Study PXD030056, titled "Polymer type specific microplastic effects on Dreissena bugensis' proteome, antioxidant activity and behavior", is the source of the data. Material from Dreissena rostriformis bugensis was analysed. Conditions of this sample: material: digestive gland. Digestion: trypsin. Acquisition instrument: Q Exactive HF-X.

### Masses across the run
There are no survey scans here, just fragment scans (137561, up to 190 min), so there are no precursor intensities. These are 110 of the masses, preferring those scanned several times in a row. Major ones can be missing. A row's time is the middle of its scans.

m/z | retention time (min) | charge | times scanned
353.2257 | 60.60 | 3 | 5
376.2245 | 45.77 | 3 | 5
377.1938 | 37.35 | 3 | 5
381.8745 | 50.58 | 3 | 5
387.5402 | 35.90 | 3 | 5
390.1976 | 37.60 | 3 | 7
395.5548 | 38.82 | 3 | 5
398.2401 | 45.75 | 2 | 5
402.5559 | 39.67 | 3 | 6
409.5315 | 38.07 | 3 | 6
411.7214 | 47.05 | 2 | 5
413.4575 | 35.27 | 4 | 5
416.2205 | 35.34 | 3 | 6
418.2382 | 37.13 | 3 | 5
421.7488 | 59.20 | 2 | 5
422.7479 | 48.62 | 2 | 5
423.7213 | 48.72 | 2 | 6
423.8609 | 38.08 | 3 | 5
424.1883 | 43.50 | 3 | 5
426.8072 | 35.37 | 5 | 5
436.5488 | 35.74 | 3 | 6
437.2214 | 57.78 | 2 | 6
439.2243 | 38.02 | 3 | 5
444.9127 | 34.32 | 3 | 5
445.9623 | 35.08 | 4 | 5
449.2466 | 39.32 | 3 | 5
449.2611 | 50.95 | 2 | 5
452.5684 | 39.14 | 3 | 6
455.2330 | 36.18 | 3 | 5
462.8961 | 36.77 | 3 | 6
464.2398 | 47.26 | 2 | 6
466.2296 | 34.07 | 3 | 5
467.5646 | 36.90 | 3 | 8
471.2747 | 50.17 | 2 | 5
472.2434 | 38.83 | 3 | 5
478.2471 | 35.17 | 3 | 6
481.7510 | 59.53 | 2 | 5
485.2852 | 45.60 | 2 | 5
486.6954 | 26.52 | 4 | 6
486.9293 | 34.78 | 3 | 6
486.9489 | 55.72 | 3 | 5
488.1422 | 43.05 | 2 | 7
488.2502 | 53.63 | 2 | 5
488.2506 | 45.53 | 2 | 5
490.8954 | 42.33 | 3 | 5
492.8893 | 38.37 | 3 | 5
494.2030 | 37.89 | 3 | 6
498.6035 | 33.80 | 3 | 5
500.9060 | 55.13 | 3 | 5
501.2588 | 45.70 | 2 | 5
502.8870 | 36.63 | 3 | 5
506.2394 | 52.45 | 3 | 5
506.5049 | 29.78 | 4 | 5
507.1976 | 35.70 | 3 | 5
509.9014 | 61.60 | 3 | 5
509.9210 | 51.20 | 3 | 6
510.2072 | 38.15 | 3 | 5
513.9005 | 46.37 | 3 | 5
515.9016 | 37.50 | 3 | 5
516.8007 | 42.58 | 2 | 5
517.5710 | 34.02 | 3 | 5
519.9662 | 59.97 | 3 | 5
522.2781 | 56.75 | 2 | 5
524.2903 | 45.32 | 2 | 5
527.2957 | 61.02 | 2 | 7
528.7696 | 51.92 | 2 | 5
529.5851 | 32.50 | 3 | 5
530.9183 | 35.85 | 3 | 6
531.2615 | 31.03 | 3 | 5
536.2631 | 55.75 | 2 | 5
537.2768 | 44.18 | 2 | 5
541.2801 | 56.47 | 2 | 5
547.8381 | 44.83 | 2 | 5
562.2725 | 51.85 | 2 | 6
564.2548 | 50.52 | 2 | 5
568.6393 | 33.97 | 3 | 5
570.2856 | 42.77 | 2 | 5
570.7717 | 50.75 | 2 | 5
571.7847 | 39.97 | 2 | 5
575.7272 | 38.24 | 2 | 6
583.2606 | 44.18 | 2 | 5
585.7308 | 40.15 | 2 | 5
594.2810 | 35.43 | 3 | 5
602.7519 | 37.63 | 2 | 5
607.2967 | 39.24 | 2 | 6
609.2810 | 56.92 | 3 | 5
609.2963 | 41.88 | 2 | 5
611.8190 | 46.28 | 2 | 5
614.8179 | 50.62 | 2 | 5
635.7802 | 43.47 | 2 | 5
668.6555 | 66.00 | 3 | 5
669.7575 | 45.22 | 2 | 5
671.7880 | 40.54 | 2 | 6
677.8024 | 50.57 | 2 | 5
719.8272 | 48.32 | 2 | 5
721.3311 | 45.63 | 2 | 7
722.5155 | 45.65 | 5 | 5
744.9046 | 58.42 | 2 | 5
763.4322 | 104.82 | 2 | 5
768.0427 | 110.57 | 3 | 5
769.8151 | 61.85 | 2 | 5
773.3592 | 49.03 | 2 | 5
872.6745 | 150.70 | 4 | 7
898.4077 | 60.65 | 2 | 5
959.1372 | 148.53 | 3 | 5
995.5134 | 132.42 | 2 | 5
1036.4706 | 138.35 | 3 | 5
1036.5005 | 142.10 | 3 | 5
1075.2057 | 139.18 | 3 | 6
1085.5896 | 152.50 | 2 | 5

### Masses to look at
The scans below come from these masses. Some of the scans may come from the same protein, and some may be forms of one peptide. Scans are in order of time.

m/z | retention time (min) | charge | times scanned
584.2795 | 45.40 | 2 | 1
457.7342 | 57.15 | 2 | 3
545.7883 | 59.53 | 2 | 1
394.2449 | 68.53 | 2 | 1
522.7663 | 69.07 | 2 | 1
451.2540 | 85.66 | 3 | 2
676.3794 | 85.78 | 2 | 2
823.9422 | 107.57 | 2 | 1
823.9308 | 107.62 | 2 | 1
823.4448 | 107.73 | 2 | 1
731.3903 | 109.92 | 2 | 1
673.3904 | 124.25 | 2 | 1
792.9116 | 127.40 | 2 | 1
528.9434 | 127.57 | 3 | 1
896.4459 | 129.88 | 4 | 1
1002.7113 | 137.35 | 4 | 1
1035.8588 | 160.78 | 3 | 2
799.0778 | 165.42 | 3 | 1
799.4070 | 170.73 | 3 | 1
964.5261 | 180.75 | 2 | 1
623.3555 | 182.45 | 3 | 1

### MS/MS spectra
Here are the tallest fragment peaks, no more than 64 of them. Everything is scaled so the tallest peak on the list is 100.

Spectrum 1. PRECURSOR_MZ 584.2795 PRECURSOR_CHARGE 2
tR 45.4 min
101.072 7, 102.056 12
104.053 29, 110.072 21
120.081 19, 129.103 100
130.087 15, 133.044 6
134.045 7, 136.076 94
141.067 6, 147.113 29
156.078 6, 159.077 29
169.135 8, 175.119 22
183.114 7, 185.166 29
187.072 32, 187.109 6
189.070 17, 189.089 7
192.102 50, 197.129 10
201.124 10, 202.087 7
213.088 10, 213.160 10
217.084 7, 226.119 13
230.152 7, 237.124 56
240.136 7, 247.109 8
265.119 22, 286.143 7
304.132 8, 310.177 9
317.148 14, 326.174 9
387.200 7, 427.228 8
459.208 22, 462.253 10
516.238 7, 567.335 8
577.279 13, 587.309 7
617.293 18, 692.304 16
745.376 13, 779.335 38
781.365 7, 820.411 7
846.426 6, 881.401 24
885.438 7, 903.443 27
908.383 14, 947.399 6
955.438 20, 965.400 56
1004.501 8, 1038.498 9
Peak identities: 147.113 = y1 | 903.443 = y8 | 1004.501 = y9 | 265.119 = b2 | 129.103 = y1-H2O | 130.087 = y1-NH3 | 885.438 = y8-H2O | 247.109 = b2-H2O | 237.124 = a2 | 102.056 = imm E | 136.076 = imm Y
Leading candidate: YTENIDDGLK
Confidence in the match: 0.25
Other possibilities: ESEIHLHM(ox)R 0.20
The evidence is split between these peptides.

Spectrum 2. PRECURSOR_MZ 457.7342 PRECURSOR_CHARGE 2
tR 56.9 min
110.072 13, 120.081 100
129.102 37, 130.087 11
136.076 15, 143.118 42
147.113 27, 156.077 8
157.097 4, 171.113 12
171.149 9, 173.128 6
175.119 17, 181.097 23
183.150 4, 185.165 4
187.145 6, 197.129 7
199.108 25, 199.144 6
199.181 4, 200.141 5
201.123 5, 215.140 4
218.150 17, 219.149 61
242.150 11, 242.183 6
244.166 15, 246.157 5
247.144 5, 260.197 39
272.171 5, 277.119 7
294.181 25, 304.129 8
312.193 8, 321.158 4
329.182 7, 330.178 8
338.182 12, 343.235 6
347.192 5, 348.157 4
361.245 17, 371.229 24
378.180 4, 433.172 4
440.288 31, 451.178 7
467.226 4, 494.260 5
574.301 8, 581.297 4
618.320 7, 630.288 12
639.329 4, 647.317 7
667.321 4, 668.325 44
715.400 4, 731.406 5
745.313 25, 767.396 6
Peak identities: 147.113 = y1 | 218.150 = y2 | 347.192 = y3 | 494.260 = y4 | 581.297 = y5 | 668.325 = y6 | 767.396 = y7 | 247.144 = b2 | 129.102 = y1-H2O | 130.087 = y1-NH3 | 200.141 = y2-H2O | 201.123 = y2-NH3 | 329.182 = y3-H2O | 219.149 = a2 | 348.157 = FEA internal | 120.081 = imm F
Leading candidate: FVSSFEAK
Confidence in the match: 0.99

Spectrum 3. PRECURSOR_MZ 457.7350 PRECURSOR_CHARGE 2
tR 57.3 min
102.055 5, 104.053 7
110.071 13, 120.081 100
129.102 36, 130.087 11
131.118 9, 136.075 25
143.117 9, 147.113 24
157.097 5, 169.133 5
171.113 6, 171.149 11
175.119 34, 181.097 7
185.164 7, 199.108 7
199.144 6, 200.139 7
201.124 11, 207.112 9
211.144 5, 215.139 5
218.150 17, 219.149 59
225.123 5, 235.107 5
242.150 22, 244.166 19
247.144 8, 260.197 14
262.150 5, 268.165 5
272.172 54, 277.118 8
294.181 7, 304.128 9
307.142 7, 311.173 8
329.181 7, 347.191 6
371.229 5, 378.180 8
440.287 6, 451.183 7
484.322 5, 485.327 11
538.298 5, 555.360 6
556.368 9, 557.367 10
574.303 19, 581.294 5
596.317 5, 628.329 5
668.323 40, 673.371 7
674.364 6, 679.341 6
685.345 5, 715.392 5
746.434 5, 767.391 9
The same precursor as scan 2 and at about the same time. The peaks in common include that scan's b2, y1, y2, y3, y5, y6 and y7.
Peak identities: 147.113 = y1 | 218.150 = y2 | 347.191 = y3 | 581.294 = y5 | 668.323 = y6 | 767.391 = y7 | 247.144 = b2 | 129.102 = y1-H2O | 130.087 = y1-NH3 | 200.139 = y2-H2O | 201.124 = y2-NH3 | 329.181 = y3-H2O | 219.149 = a2 | 451.183 = SSFE internal | 102.055 = imm E | 120.081 = imm F
Leading candidate: FVSSFEAK
Confidence in the match: 0.99

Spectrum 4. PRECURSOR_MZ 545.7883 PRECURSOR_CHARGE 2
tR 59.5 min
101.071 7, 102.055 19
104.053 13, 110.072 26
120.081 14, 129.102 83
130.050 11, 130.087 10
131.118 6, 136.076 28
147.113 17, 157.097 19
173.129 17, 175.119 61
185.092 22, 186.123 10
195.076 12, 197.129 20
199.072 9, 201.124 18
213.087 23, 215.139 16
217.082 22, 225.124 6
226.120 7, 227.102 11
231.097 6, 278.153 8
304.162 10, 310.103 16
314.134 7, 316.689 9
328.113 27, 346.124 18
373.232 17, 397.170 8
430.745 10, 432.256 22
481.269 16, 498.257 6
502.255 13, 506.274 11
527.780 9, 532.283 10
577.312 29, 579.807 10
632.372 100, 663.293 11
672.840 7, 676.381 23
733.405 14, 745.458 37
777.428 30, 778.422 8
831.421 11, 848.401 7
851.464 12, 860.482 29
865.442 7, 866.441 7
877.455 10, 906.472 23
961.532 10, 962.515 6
Peak identities: 175.119 = y1 | 304.162 = y2 | 432.256 = y3 | 632.372 = y5 | 316.689 = y5^2+ | 745.458 = y6 | 373.232 = y6^2+ | 860.482 = y7 | 430.745 = y7^2+ | 961.532 = y8 | 481.269 = y8^2+ | 130.050 = b1 | 231.097 = b2 | 346.124 = b3 | 213.087 = b2-H2O | 328.113 = b3-H2O | 102.055 = a1
Leading candidate: (ac)-STDLSLKER
Confidence in the match: 0.99

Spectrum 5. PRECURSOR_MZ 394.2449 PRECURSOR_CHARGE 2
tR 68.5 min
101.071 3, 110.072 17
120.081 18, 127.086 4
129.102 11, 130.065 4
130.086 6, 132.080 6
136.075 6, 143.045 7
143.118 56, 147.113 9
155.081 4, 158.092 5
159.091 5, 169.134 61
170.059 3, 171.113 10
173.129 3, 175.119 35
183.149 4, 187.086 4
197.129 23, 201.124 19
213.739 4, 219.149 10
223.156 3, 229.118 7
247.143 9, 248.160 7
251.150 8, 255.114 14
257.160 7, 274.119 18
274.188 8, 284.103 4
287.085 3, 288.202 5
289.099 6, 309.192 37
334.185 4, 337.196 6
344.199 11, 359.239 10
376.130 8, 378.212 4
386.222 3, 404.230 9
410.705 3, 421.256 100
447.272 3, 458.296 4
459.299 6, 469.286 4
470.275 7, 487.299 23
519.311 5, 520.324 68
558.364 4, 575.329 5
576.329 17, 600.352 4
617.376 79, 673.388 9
Peak identities: 175.119 = y1 | 274.188 = y2 | 421.256 = y3 | 520.324 = y4 | 617.376 = y5 | 309.192 = y5^2+ | 171.113 = b2 | 158.092 = y1-NH3 | 257.160 = y2-NH3 | 404.230 = y3-NH3 | 600.352 = y5-NH3 | 143.118 = a2 | 169.134 = VP-CO internal | 197.129 = VP internal | 219.149 = VF-CO internal | 247.143 = VF internal | 344.199 = PVF internal | 120.081 = imm F
Leading candidate: AVPVFVR
Confidence in the match: 0.85

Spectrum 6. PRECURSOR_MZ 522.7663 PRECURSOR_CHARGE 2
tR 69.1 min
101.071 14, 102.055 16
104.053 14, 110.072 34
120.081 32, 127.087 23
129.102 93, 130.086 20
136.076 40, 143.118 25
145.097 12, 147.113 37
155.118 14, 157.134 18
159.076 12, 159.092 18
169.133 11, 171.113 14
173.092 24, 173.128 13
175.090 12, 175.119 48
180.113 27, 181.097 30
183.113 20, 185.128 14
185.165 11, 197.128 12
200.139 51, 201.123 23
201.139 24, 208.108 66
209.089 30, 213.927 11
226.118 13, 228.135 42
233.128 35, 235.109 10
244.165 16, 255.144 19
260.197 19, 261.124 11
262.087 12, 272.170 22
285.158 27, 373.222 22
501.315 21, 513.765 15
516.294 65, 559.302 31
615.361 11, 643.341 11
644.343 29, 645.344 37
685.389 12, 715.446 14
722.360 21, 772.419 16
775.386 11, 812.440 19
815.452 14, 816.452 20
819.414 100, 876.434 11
Peak identities: 175.119 = y1 | 272.170 = y2 | 373.222 = y3 | 559.302 = y4 | 722.360 = y5 | 819.414 = y6 | 226.118 = b2 | 255.144 = y2-NH3 | 208.108 = b2-H2O | 209.089 = b2-NH3 | 101.071 = a1 | 513.765 = precursor-H2O^2+ | 136.076 = imm Y | 159.092 = imm W
Leading candidate: QPPYWTPR
Confidence in the match: 0.99

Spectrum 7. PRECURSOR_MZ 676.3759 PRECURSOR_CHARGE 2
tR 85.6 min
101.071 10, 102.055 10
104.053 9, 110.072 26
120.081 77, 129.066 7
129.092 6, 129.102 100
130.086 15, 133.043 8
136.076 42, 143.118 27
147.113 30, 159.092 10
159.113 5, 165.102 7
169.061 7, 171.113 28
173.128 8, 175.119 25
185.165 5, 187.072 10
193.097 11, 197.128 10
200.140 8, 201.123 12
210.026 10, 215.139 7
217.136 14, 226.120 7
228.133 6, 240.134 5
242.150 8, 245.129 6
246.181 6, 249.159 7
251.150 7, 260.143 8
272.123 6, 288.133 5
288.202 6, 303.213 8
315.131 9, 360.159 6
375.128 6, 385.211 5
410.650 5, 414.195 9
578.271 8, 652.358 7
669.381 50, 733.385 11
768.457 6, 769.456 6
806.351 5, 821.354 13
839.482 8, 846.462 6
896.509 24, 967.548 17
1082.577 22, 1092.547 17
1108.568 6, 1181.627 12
Peak identities: 175.119 = y1 | 288.202 = y2 | 669.381 = y5 | 768.457 = y6 | 839.482 = y7 | 896.509 = y8 | 967.548 = y9 | 1082.577 = y10 | 1181.627 = y11 | 171.113 = b2 | 385.211 = b4 | 652.358 = y5-NH3 | 143.118 = a2 | 228.133 = GAV internal | 315.131 = DAGA internal | 110.072 = imm H | 120.081 = imm F
Leading candidate: AVVDAGAVPHFLR
Confidence in the match: 0.99

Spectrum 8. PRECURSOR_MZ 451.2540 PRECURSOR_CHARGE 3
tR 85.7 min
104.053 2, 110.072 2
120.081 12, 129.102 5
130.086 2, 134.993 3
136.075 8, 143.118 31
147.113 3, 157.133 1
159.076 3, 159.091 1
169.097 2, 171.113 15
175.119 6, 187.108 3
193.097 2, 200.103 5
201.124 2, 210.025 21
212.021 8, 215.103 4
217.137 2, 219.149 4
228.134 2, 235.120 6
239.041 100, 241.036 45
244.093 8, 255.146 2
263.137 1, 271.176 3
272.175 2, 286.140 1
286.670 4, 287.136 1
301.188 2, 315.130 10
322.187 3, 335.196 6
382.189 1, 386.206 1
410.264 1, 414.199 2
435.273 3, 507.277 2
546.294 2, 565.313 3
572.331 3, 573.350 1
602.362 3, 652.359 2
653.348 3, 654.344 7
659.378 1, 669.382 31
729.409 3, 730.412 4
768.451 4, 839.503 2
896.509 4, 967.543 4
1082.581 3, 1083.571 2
Same neutral mass as scan 7, in a different charge state and at about the same time. Shared peaks include scan 7's b2, y1, y5, y6, y8, y9 and y10.
Peak identities: 175.119 = y1 | 435.273 = y3 | 572.331 = y4 | 286.670 = y4^2+ | 669.382 = y5 | 335.196 = y5^2+ | 768.451 = y6 | 896.509 = y8 | 967.543 = y9 | 1082.581 = y10 | 171.113 = b2 | 271.176 = y2-NH3 | 652.359 = y5-NH3 | 143.118 = a2 | 200.103 = AGA internal | 228.134 = GAV internal | 244.093 = DAG internal | 286.140 = VDA internal | 315.130 = DAGA internal | 382.189 = PHF internal | 110.072 = imm H | 120.081 = imm F
Leading candidate: AVVDAGAVPHFLR
Confidence in the match: 0.99

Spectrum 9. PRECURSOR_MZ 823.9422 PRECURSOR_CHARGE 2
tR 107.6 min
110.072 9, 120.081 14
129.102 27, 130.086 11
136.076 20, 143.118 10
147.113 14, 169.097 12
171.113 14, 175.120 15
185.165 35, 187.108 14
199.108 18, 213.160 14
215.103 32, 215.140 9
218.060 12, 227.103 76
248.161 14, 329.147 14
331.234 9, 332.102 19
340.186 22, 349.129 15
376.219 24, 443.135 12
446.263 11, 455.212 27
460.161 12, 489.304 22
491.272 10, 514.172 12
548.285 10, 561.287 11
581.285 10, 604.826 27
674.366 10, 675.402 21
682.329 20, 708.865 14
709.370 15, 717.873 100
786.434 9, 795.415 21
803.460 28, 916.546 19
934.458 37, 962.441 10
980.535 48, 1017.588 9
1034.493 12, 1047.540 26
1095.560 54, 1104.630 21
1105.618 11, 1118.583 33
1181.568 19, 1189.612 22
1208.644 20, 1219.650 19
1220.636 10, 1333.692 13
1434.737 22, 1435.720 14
Peak identities: 147.113 = y1 | 248.161 = y2 | 376.219 = y4 | 489.304 = y5 | 675.402 = y7 | 803.460 = y8 | 916.546 = y9 | 1017.588 = y10 | 1104.630 = y11 | 1219.650 = y12 | 1333.692 = y13 | 215.103 = b2 | 129.102 = y1-H2O | 130.086 = y1-NH3 | 786.434 = y8-NH3 | 187.108 = a2 | 329.147 = DVN internal
Leading candidate: VDVNN(deam)STIQSVLGATK
Confidence in the match: 0.70
Other possibilities: VDVNNSTIQSVLGATK via the M+1 peak 0.15
Either deamidation, or the instrument picked a heavier isotope.

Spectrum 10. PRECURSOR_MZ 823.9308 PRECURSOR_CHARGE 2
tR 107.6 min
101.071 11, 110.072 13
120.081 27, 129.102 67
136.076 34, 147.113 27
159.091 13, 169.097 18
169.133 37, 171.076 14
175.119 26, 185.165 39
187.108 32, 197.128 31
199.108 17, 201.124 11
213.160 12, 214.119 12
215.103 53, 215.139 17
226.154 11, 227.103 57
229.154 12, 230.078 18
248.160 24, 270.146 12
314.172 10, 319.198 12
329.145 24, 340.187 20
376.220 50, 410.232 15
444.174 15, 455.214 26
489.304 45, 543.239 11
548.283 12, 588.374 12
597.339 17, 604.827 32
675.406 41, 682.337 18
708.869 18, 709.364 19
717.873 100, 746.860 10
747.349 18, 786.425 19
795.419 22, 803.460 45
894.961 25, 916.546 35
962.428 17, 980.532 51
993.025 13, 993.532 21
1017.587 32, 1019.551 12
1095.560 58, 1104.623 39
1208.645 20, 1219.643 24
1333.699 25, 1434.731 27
Peak identities: 147.113 = y1 | 248.160 = y2 | 319.198 = y3 | 376.220 = y4 | 489.304 = y5 | 588.374 = y6 | 675.406 = y7 | 803.460 = y8 | 916.546 = y9 | 1017.587 = y10 | 1104.623 = y11 | 1219.643 = y12 | 1333.699 = y13 | 215.103 = b2 | 314.172 = b3 | 543.239 = b5 | 129.102 = y1-H2O | 786.425 = y8-NH3 | 187.108 = a2 | 329.145 = DVN internal | 444.174 = DVNN(deam) internal | 101.071 = imm Q
Leading candidate: VDVNN(deam)STIQSVLGATK
Confidence in the match: 0.95

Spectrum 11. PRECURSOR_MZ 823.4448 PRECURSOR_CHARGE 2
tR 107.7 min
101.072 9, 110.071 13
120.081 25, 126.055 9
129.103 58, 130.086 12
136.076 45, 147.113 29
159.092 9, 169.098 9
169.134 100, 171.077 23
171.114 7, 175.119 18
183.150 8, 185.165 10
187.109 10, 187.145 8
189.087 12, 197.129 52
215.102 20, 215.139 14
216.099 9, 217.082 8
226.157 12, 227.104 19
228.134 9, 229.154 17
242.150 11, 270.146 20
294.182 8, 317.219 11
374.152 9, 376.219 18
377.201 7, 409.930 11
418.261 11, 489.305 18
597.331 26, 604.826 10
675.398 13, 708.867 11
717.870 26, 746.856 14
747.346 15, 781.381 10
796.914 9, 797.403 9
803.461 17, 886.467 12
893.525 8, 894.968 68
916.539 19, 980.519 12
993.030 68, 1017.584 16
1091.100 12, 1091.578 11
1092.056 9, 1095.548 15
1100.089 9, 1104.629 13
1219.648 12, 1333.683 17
Relative to scan 10, the neutral mass is about 0.97 Da lighter. Shared peaks include scan 10's y1, y4, y5, y7, y8, y9, y10 and y11.
Peak identities: 147.113 = y1 | 376.219 = y4 | 489.305 = y5 | 675.398 = y7 | 803.461 = y8 | 916.539 = y9 | 1017.584 = y10 | 1104.629 = y11 | 215.102 = b2 | 129.103 = y1-H2O | 130.086 = y1-NH3 | 187.109 = a2 | 101.072 = imm Q
Leading candidate: VDVNNSTIQSVLGATK
Confidence in the match: 0.99

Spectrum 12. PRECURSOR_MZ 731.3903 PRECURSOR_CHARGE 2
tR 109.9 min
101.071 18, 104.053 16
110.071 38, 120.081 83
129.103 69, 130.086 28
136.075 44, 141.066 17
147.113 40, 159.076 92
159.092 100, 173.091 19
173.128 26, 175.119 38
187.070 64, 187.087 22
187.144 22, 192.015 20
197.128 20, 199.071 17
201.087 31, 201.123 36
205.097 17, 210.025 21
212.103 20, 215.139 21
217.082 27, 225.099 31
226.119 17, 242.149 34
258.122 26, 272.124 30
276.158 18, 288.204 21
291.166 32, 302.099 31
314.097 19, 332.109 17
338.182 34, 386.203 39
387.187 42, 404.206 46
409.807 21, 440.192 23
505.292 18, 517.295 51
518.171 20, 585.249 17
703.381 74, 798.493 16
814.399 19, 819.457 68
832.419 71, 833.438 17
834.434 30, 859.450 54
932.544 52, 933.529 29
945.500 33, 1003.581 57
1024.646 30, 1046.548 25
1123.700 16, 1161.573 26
Peak identities: 147.113 = y1 | 291.166 = y3 | 505.292 = y5 | 819.457 = y8 | 932.544 = y9 | 1003.581 = y10 | 201.087 = b2 | 272.124 = b3 | 129.103 = y1-H2O | 130.086 = y1-NH3 | 440.192 = b4-H2O | 173.091 = a2 | 386.203 = AISN internal | 159.092 = imm W
Leading candidate: EAAWAISNLTISGK via the M+1 peak
Confidence in the match: 0.99

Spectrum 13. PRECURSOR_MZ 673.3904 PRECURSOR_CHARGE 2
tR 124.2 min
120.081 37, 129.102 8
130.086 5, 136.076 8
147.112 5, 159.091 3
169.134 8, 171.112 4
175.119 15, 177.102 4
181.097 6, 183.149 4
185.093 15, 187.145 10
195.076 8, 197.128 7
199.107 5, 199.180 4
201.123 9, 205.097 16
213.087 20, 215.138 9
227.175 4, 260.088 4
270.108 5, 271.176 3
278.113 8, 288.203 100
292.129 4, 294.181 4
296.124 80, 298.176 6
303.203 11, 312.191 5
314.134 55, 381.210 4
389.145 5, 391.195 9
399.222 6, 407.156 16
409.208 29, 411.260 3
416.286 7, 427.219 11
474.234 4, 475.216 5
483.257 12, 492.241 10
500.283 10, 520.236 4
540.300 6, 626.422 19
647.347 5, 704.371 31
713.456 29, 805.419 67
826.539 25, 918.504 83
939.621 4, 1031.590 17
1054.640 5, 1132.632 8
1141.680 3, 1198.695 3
Peak identities: 147.112 = y1 | 303.203 = y3 | 416.286 = y4 | 626.422 = y6 | 713.456 = y7 | 826.539 = y8 | 939.621 = y9 | 1054.640 = y10 | 1141.680 = y11 | 1198.695 = y12 | 205.097 = b2 | 292.129 = b3 | 407.156 = b4 | 520.236 = b5 | 129.102 = y1-H2O | 130.086 = y1-NH3 | 389.145 = b4-H2O | 177.102 = a2 | 492.241 = a5 | 260.088 = GSD internal | 298.176 = ISP internal | 411.260 = IISP internal | 120.081 = imm F
Leading candidate: FGSDIISPLIGVK
Confidence in the match: 0.99

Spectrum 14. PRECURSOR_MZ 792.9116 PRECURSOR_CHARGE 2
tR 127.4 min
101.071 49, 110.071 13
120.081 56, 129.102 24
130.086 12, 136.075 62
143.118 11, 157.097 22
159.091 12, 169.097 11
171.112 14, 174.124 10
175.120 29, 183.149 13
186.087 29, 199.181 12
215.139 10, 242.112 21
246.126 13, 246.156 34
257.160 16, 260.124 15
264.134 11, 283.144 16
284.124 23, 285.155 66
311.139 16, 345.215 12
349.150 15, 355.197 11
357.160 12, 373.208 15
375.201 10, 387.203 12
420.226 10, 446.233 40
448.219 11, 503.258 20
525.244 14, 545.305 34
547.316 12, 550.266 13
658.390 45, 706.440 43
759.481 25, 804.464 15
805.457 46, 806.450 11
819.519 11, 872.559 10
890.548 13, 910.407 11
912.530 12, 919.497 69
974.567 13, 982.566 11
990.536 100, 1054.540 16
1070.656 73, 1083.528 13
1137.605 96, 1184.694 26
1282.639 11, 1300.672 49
Peak identities: 175.120 = y1 | 246.156 = y2 | 375.201 = y3 | 446.233 = y4 | 545.305 = y5 | 658.390 = y6 | 805.457 = y7 | 919.497 = y8 | 990.536 = y9 | 1137.605 = y10 | 1300.672 = y11 | 157.097 = b2 | 285.155 = b3 | 448.219 = b4 | 910.407 = b8-NH3 | 129.102 = a2 | 257.160 = a3 | 420.226 = a4 | 143.118 = VA-CO internal | 171.112 = VA internal | 186.087 = GQ internal | 283.144 = YF-CO internal | 311.139 = YF internal | 349.150 = GQY internal | 101.071 = imm Q | 120.081 = imm F | 136.075 = imm Y
Leading candidate: VGQYFANFLVAEAR
Confidence in the match: 0.99
Looks chimeric with: TTGIVLDSGDGVTHTVPIYEGYALPHAILR (4+), giving 260.124 = b3 | 373.208 = b4 | 706.440 = y6 | 819.519 = y7

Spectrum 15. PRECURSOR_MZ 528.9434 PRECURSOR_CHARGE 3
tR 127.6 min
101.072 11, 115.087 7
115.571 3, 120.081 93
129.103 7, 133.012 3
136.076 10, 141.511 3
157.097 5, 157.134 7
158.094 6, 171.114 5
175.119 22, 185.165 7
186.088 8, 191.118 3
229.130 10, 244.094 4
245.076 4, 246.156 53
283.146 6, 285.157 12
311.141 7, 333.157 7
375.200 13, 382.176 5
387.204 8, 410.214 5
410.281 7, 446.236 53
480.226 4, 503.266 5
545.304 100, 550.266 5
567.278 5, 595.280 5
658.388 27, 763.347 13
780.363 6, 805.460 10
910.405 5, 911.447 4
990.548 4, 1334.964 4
Same neutral mass as scan 14, at another charge and at about the same time. Shared peaks include scan 14's y1, y2, y3, y4, y5, y6, y7 and y9.
Peak identities: 175.119 = y1 | 246.156 = y2 | 375.200 = y3 | 446.236 = y4 | 545.304 = y5 | 658.388 = y6 | 805.460 = y7 | 990.548 = y9 | 157.097 = b2 | 285.157 = b3 | 595.280 = b5 | 780.363 = b7 | 158.094 = y1-NH3 | 229.130 = y2-NH3 | 763.347 = b7-NH3 | 910.405 = b8-NH3 | 129.103 = a2 | 171.114 = VA internal | 186.088 = GQ internal | 283.146 = YF-CO internal | 311.141 = YF internal | 333.157 = FAN internal | 382.176 = YFA internal | 480.226 = FANF internal | 101.072 = imm Q | 120.081 = imm F | 136.076 = imm Y
Leading candidate: VGQYFANFLVAEAR
Confidence in the match: 0.99

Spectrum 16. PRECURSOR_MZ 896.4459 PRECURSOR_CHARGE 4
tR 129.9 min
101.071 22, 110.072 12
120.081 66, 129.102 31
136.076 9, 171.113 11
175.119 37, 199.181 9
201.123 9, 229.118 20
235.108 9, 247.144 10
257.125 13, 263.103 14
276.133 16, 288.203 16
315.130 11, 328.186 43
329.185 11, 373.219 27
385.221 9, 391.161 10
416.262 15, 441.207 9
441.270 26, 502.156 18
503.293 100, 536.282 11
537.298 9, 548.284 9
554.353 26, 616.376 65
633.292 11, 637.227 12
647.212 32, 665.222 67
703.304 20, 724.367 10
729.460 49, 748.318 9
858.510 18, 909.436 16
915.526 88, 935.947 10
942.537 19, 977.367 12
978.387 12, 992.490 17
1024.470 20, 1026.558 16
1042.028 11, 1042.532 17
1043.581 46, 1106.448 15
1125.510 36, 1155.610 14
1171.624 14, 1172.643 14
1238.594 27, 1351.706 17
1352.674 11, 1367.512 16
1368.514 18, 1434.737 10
Peak identities: 385.221 = y3 | 548.284 = y4 | 942.537 = y8 | 537.298 = y9^2+ | 935.947 = y16^2+ | 992.490 = y17^2+ | 1042.028 = y18^2+ | 1155.610 = y20^2+ | 171.113 = b2 | 129.102 = y1-H2O | 101.071 = imm Q | 110.072 = imm H | 136.076 = imm Y | 1042.532 = y18^2+ isotope
Leading candidate: AVGNIVTGTDDQTQVVLNC(cam)DALSHMPALLYHTK via the M+1 peak
Confidence in the match: 0.40
Other possibilities: AVGN(deam)IVTGTDDQTQVVLNC(cam)DALSHMPALLYHTK 0.35; AVGNIVTGTDDQ(deam)TQVVLNC(cam)DALSHMPALLYHTK 0.10
Either deamidation, or the instrument picked a heavier isotope.

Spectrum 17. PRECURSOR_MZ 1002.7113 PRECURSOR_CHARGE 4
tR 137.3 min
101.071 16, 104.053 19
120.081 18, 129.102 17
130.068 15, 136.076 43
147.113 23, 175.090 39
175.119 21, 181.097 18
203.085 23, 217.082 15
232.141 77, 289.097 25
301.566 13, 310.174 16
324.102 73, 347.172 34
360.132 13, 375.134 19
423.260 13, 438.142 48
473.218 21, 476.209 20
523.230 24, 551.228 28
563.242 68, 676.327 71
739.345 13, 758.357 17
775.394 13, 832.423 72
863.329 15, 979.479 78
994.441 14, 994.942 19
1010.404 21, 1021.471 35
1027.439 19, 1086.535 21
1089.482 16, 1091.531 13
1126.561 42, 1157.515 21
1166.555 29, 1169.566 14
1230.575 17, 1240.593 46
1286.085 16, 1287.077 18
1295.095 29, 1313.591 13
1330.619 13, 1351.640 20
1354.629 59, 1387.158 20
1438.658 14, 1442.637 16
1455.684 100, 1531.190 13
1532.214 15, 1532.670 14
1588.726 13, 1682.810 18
Peak identities: 147.113 = y1 | 310.174 = y2 | 423.260 = y3 | 1089.482 = y9 | 1330.619 = y11 | 1230.575 = y21^2+ | 1295.095 = y22^2+ | 1351.640 = y23^2+ | 1387.158 = y24^2+ | 1531.190 = y26^2+ | 203.085 = b2 | 375.134 = b4 | 129.102 = y1-H2O | 1313.591 = y11-NH3 | 1682.810 = y14-H2O | 1286.085 = y22-H2O^2+ | 175.090 = a2 | 360.132 = C(cam)QA internal | 473.218 = IC(cam)QA internal | 101.071 = imm Q | 104.053 = imm M | 136.076 = imm Y
Leading candidate: MAGDESEIIC(cam)QAIEEC(cam)GGLDKIEQLQNHENGDIYK via the M+1 peak
Confidence in the match: 0.90

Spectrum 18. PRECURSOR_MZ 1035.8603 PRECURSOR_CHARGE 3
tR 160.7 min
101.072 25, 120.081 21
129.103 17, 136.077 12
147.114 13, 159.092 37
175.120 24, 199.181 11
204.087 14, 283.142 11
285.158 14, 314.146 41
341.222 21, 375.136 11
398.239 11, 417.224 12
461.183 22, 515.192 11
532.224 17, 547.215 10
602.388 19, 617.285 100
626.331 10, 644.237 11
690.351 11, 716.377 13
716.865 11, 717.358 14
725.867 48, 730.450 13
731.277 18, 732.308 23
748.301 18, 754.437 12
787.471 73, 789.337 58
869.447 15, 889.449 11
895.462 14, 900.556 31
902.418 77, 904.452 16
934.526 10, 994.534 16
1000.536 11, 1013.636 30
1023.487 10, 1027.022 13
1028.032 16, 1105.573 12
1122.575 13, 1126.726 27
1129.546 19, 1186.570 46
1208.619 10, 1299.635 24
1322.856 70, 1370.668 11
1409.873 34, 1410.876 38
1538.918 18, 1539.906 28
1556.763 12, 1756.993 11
Peak identities: 175.120 = y1 | 617.285 = y5 | 732.308 = y6 | 789.337 = y7 | 902.418 = y8 | 1129.546 = y10 | 1186.570 = y11 | 1299.635 = y12 | 1370.668 = y13 | 1556.763 = y14 | 341.222 = b3 | 895.462 = b8 | 994.534 = b9 | 1122.575 = b10 | 1105.573 = b10-NH3 | 199.181 = a2 | 283.142 = GPQ internal | 285.158 = LGN internal | 398.239 = LGNI internal | 101.072 = imm Q | 159.092 = imm W
Leading candidate: LLNSPQQNVQEQAVWALGNIIGDGPQC(cam)R
Confidence in the match: 0.99

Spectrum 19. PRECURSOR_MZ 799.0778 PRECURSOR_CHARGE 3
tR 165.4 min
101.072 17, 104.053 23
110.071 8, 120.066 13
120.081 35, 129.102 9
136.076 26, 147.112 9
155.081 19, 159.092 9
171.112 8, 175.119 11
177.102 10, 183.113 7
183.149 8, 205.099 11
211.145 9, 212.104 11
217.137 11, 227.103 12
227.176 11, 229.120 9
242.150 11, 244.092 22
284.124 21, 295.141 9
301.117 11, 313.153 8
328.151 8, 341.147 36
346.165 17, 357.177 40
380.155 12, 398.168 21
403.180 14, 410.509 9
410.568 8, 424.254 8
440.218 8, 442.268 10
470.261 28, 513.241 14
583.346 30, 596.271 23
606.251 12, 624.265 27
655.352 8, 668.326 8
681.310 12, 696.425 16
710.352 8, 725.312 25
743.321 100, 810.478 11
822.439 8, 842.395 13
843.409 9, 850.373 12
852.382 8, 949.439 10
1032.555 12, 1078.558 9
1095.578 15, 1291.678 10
Peak identities: 120.066 = y1 | 346.165 = y3 | 403.180 = y4 | 743.321 = y8 | 842.395 = y9 | 229.120 = b2 | 357.177 = b3 | 470.261 = b4 | 583.346 = b5 | 696.425 = b6 | 810.478 = b7 | 1095.578 = b10 | 328.151 = y3-H2O | 725.312 = y8-H2O | 1078.558 = b10-NH3 | 1291.678 = b12-H2O | 442.268 = a4 | 212.104 = PGG internal | 244.092 = GGE internal | 284.124 = EGP internal | 301.117 = GGEG internal | 341.147 = PGGE internal | 398.168 = PGGEG internal | 101.072 = imm Q | 104.053 = imm M
Leading candidate: LDQILLNGNNITMLVPGGEGPET
Confidence in the match: 0.99

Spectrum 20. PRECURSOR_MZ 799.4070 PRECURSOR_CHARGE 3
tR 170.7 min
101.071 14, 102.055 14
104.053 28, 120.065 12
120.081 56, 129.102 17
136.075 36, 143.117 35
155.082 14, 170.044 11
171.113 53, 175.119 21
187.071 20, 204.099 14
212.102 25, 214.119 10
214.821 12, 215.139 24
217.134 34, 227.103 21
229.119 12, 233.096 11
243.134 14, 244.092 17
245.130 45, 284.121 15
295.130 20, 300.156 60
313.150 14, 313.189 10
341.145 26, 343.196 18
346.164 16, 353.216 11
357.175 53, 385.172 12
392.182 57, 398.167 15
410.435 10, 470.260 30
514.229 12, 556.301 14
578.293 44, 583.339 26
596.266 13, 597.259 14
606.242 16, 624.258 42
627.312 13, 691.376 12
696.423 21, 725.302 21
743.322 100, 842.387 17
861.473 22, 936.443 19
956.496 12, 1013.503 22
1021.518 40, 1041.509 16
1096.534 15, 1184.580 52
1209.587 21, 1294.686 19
Compared with scan 19, the neutral mass is about 0.99 Da heavier. Shared peaks include that scan's b3, b4, b5, b6, y1, y3, y8 and y9.
Peak identities: 120.065 = y1 | 346.164 = y3 | 743.322 = y8 | 842.387 = y9 | 229.119 = b2 | 357.175 = b3 | 470.260 = b4 | 583.339 = b5 | 696.423 = b6 | 102.055 = y1-H2O | 385.172 = y4-H2O | 725.302 = y8-H2O | 212.102 = PGG internal | 244.092 = GGE internal | 284.121 = EGP internal | 341.145 = PGGE internal | 398.167 = PGGEG internal | 101.071 = imm Q | 104.053 = imm M
Leading candidate: LDQILLN(deam)GNNITMLVPGGEGPET
Confidence in the match: 0.55
Other possibilities: LDQILLNGN(deam)NITMLVPGGEGPET 0.10; LDQILLNGNN(deam)ITMLVPGGEGPET 0.10; LDQILLNGNNITMLVPGGEGPET via the M+1 peak 0.10
Either deamidation, or the instrument picked a heavier isotope.

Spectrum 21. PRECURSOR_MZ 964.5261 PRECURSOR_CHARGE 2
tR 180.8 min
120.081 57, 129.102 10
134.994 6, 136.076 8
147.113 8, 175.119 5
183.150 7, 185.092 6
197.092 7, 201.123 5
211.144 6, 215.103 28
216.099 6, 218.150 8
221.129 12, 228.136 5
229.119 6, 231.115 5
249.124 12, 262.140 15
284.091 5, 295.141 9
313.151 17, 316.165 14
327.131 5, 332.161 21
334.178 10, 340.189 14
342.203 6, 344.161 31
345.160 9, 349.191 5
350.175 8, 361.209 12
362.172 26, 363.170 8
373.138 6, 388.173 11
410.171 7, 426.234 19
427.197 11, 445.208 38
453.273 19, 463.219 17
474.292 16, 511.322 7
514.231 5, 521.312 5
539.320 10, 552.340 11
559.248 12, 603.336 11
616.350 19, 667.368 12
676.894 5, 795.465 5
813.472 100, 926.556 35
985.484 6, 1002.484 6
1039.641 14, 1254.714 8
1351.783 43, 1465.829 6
Peak identities: 147.113 = y1 | 262.140 = y2 | 361.209 = y3 | 474.292 = y4 | 603.336 = y5 | 813.472 = y7 | 926.556 = y8 | 1039.641 = y9 | 1351.783 = y12 | 1465.829 = y13 | 215.103 = b2 | 362.172 = b3 | 463.219 = b4 | 1002.484 = b9 | 129.102 = y1-H2O | 795.465 = y7-H2O | 511.322 = y9-H2O^2+ | 197.092 = b2-H2O | 344.161 = b3-H2O | 445.208 = b4-H2O | 559.248 = b5-H2O | 334.178 = a3 | 183.150 = LP-CO internal | 185.092 = PS internal | 211.144 = LP internal | 216.099 = TN internal | 221.129 = TF-CO internal | 231.115 = TF-H2O internal | 249.124 = TF internal | 295.141 = TNP-H2O internal | 313.151 = TNP internal | 340.189 = PLE internal | 342.203 = ELV internal | 426.234 = PSQL internal | 427.197 = NPSQ internal | 453.273 = LPLE internal | 539.320 = PSQLL internal | 552.340 = PLELV internal | 667.368 = PLELVD internal | 120.081 = imm F
Leading candidate: (ac)-ATFTNPSQLLPLELVDK
Confidence in the match: 0.99

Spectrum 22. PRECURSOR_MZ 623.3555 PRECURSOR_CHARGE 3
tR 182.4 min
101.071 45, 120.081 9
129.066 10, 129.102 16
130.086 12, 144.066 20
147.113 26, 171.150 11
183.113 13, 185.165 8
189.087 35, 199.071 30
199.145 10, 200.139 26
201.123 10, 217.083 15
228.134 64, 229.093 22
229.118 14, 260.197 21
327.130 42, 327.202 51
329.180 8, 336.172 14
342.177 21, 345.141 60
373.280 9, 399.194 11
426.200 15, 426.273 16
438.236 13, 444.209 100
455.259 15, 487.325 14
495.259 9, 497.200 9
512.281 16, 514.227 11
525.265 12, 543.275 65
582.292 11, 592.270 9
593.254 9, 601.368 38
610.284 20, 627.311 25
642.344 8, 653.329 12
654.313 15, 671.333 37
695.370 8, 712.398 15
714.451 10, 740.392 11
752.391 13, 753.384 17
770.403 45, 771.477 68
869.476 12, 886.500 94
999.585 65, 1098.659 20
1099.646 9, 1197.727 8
Peak identities: 147.113 = y1 | 260.197 = y2 | 373.280 = y3 | 487.325 = y4 | 601.368 = y5 | 714.451 = y6 | 771.477 = y7 | 886.500 = y8 | 999.585 = y9 | 1098.659 = y10 | 1197.727 = y11 | 217.083 = b2 | 345.141 = b3 | 444.209 = b4 | 543.275 = b5 | 671.333 = b6 | 770.403 = b7 | 869.476 = b8 | 129.102 = y1-H2O | 130.086 = y1-NH3 | 199.071 = b2-H2O | 327.130 = b3-H2O | 426.200 = b4-H2O | 525.265 = b5-H2O | 653.329 = b6-H2O | 654.313 = b6-NH3 | 752.391 = b7-H2O | 753.384 = b7-NH3 | 189.087 = a2 | 171.150 = VV-CO internal | 199.145 = VV internal | 200.139 = QV-CO internal | 201.123 = LD-CO internal | 228.134 = QV internal | 229.093 = NN internal | 229.118 = LD internal | 327.202 = QVV internal | 329.180 = TQV internal | 342.177 = LNN internal | 426.273 = VVQV internal | 455.259 = QVVQ internal | 101.071 = imm Q
Leading candidate: DTQVVQVVLDGLNNILK
Confidence in the match: 0.99

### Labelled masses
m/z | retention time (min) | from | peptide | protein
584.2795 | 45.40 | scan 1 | YTENIDDGLK (only a guess) | -
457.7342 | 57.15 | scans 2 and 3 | FVSSFEAK | folate gamma-glutamyl hydrolase (A0A9D4RF54)
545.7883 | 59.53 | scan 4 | (ac)-STDLSLKER | Importin subunit alpha (A0A9D4FXX3)
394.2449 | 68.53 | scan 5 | AVPVFVR | folate gamma-glutamyl hydrolase (A0A9D4RF54)
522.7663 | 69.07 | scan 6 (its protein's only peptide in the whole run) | QPPYWTPR | Uncharacterized protein (A0A9D4JVG6) (rests on one peptide)
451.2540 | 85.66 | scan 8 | AVVDAGAVPHFLR | Importin subunit alpha (A0A9D4FXX3)
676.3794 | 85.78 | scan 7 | AVVDAGAVPHFLR | Importin subunit alpha (A0A9D4FXX3)
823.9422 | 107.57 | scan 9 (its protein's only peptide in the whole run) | VDVNN(deam)STIQSVLGATK (uncertain) | Uncharacterized protein (A0A9D4QIE3) (rests on one peptide)
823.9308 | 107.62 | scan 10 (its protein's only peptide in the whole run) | VDVNN(deam)STIQSVLGATK | Uncharacterized protein (A0A9D4QIE3) (rests on one peptide)
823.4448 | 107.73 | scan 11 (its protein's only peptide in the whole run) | VDVNNSTIQSVLGATK | Uncharacterized protein (A0A9D4QIE3) (rests on one peptide)
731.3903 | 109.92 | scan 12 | EAAWAISNLTISGK via the M+1 peak | Importin subunit alpha (A0A9D4FXX3)
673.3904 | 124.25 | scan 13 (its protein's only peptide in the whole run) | FGSDIISPLIGVK | Sec1 family domain-containing protein 1 (A0A9D4S002) (rests on one peptide)
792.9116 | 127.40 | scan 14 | VGQYFANFLVAEAR | folate gamma-glutamyl hydrolase (A0A9D4RF54)
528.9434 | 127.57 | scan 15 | VGQYFANFLVAEAR | folate gamma-glutamyl hydrolase (A0A9D4RF54)
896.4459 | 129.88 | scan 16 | AVGNIVTGTDDQTQVVLNC(cam)DALSHMPALLYHTK via the M+1 peak (uncertain) | Importin subunit alpha (A0A9D4FXX3)
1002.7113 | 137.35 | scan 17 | MAGDESEIIC(cam)QAIEEC(cam)GGLDKIEQLQNHENGDIYK via the M+1 peak | Importin subunit alpha (A0A9D4FXX3)
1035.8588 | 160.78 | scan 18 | LLNSPQQNVQEQAVWALGNIIGDGPQC(cam)R | Importin subunit alpha (A0A9D4FXX3)
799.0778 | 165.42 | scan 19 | LDQILLNGNNITMLVPGGEGPET | LSM5
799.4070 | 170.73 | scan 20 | LDQILLN(deam)GNNITMLVPGGEGPET (uncertain) | LSM5
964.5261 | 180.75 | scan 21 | (ac)-ATFTNPSQLLPLELVDK | LSM5
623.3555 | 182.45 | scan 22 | DTQVVQVVLDGLNNILK | Importin subunit alpha (A0A9D4FXX3)

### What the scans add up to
- Scans 2, 3, 5, 14 and 15: 3 peptides of folate gamma-glutamyl hydrolase (DPMN_027042, A0A9D4RF54, Dreissena polymorpha). These scans cover residues 63-69, 220-227 and 260-273 of its 315 residues.
- Scans 4, 7, 8, 12, 16, 17, 18 and 22: 7 peptides of Importin subunit alpha (DPMN_134767, A0A9D4FXX3, Dreissena polymorpha). These scans cover residues 2-10, 153-193, 308-340, 388-401 and 425-476 of its 520 residues.
- Scans 19, 20 and 21: 2 peptides of U6 snRNA-associated Sm-like protein LSm5 (LSM5, A0A9D4G021, Dreissena polymorpha). These scans cover residues 2-18 and 67-89 of its 89 residues.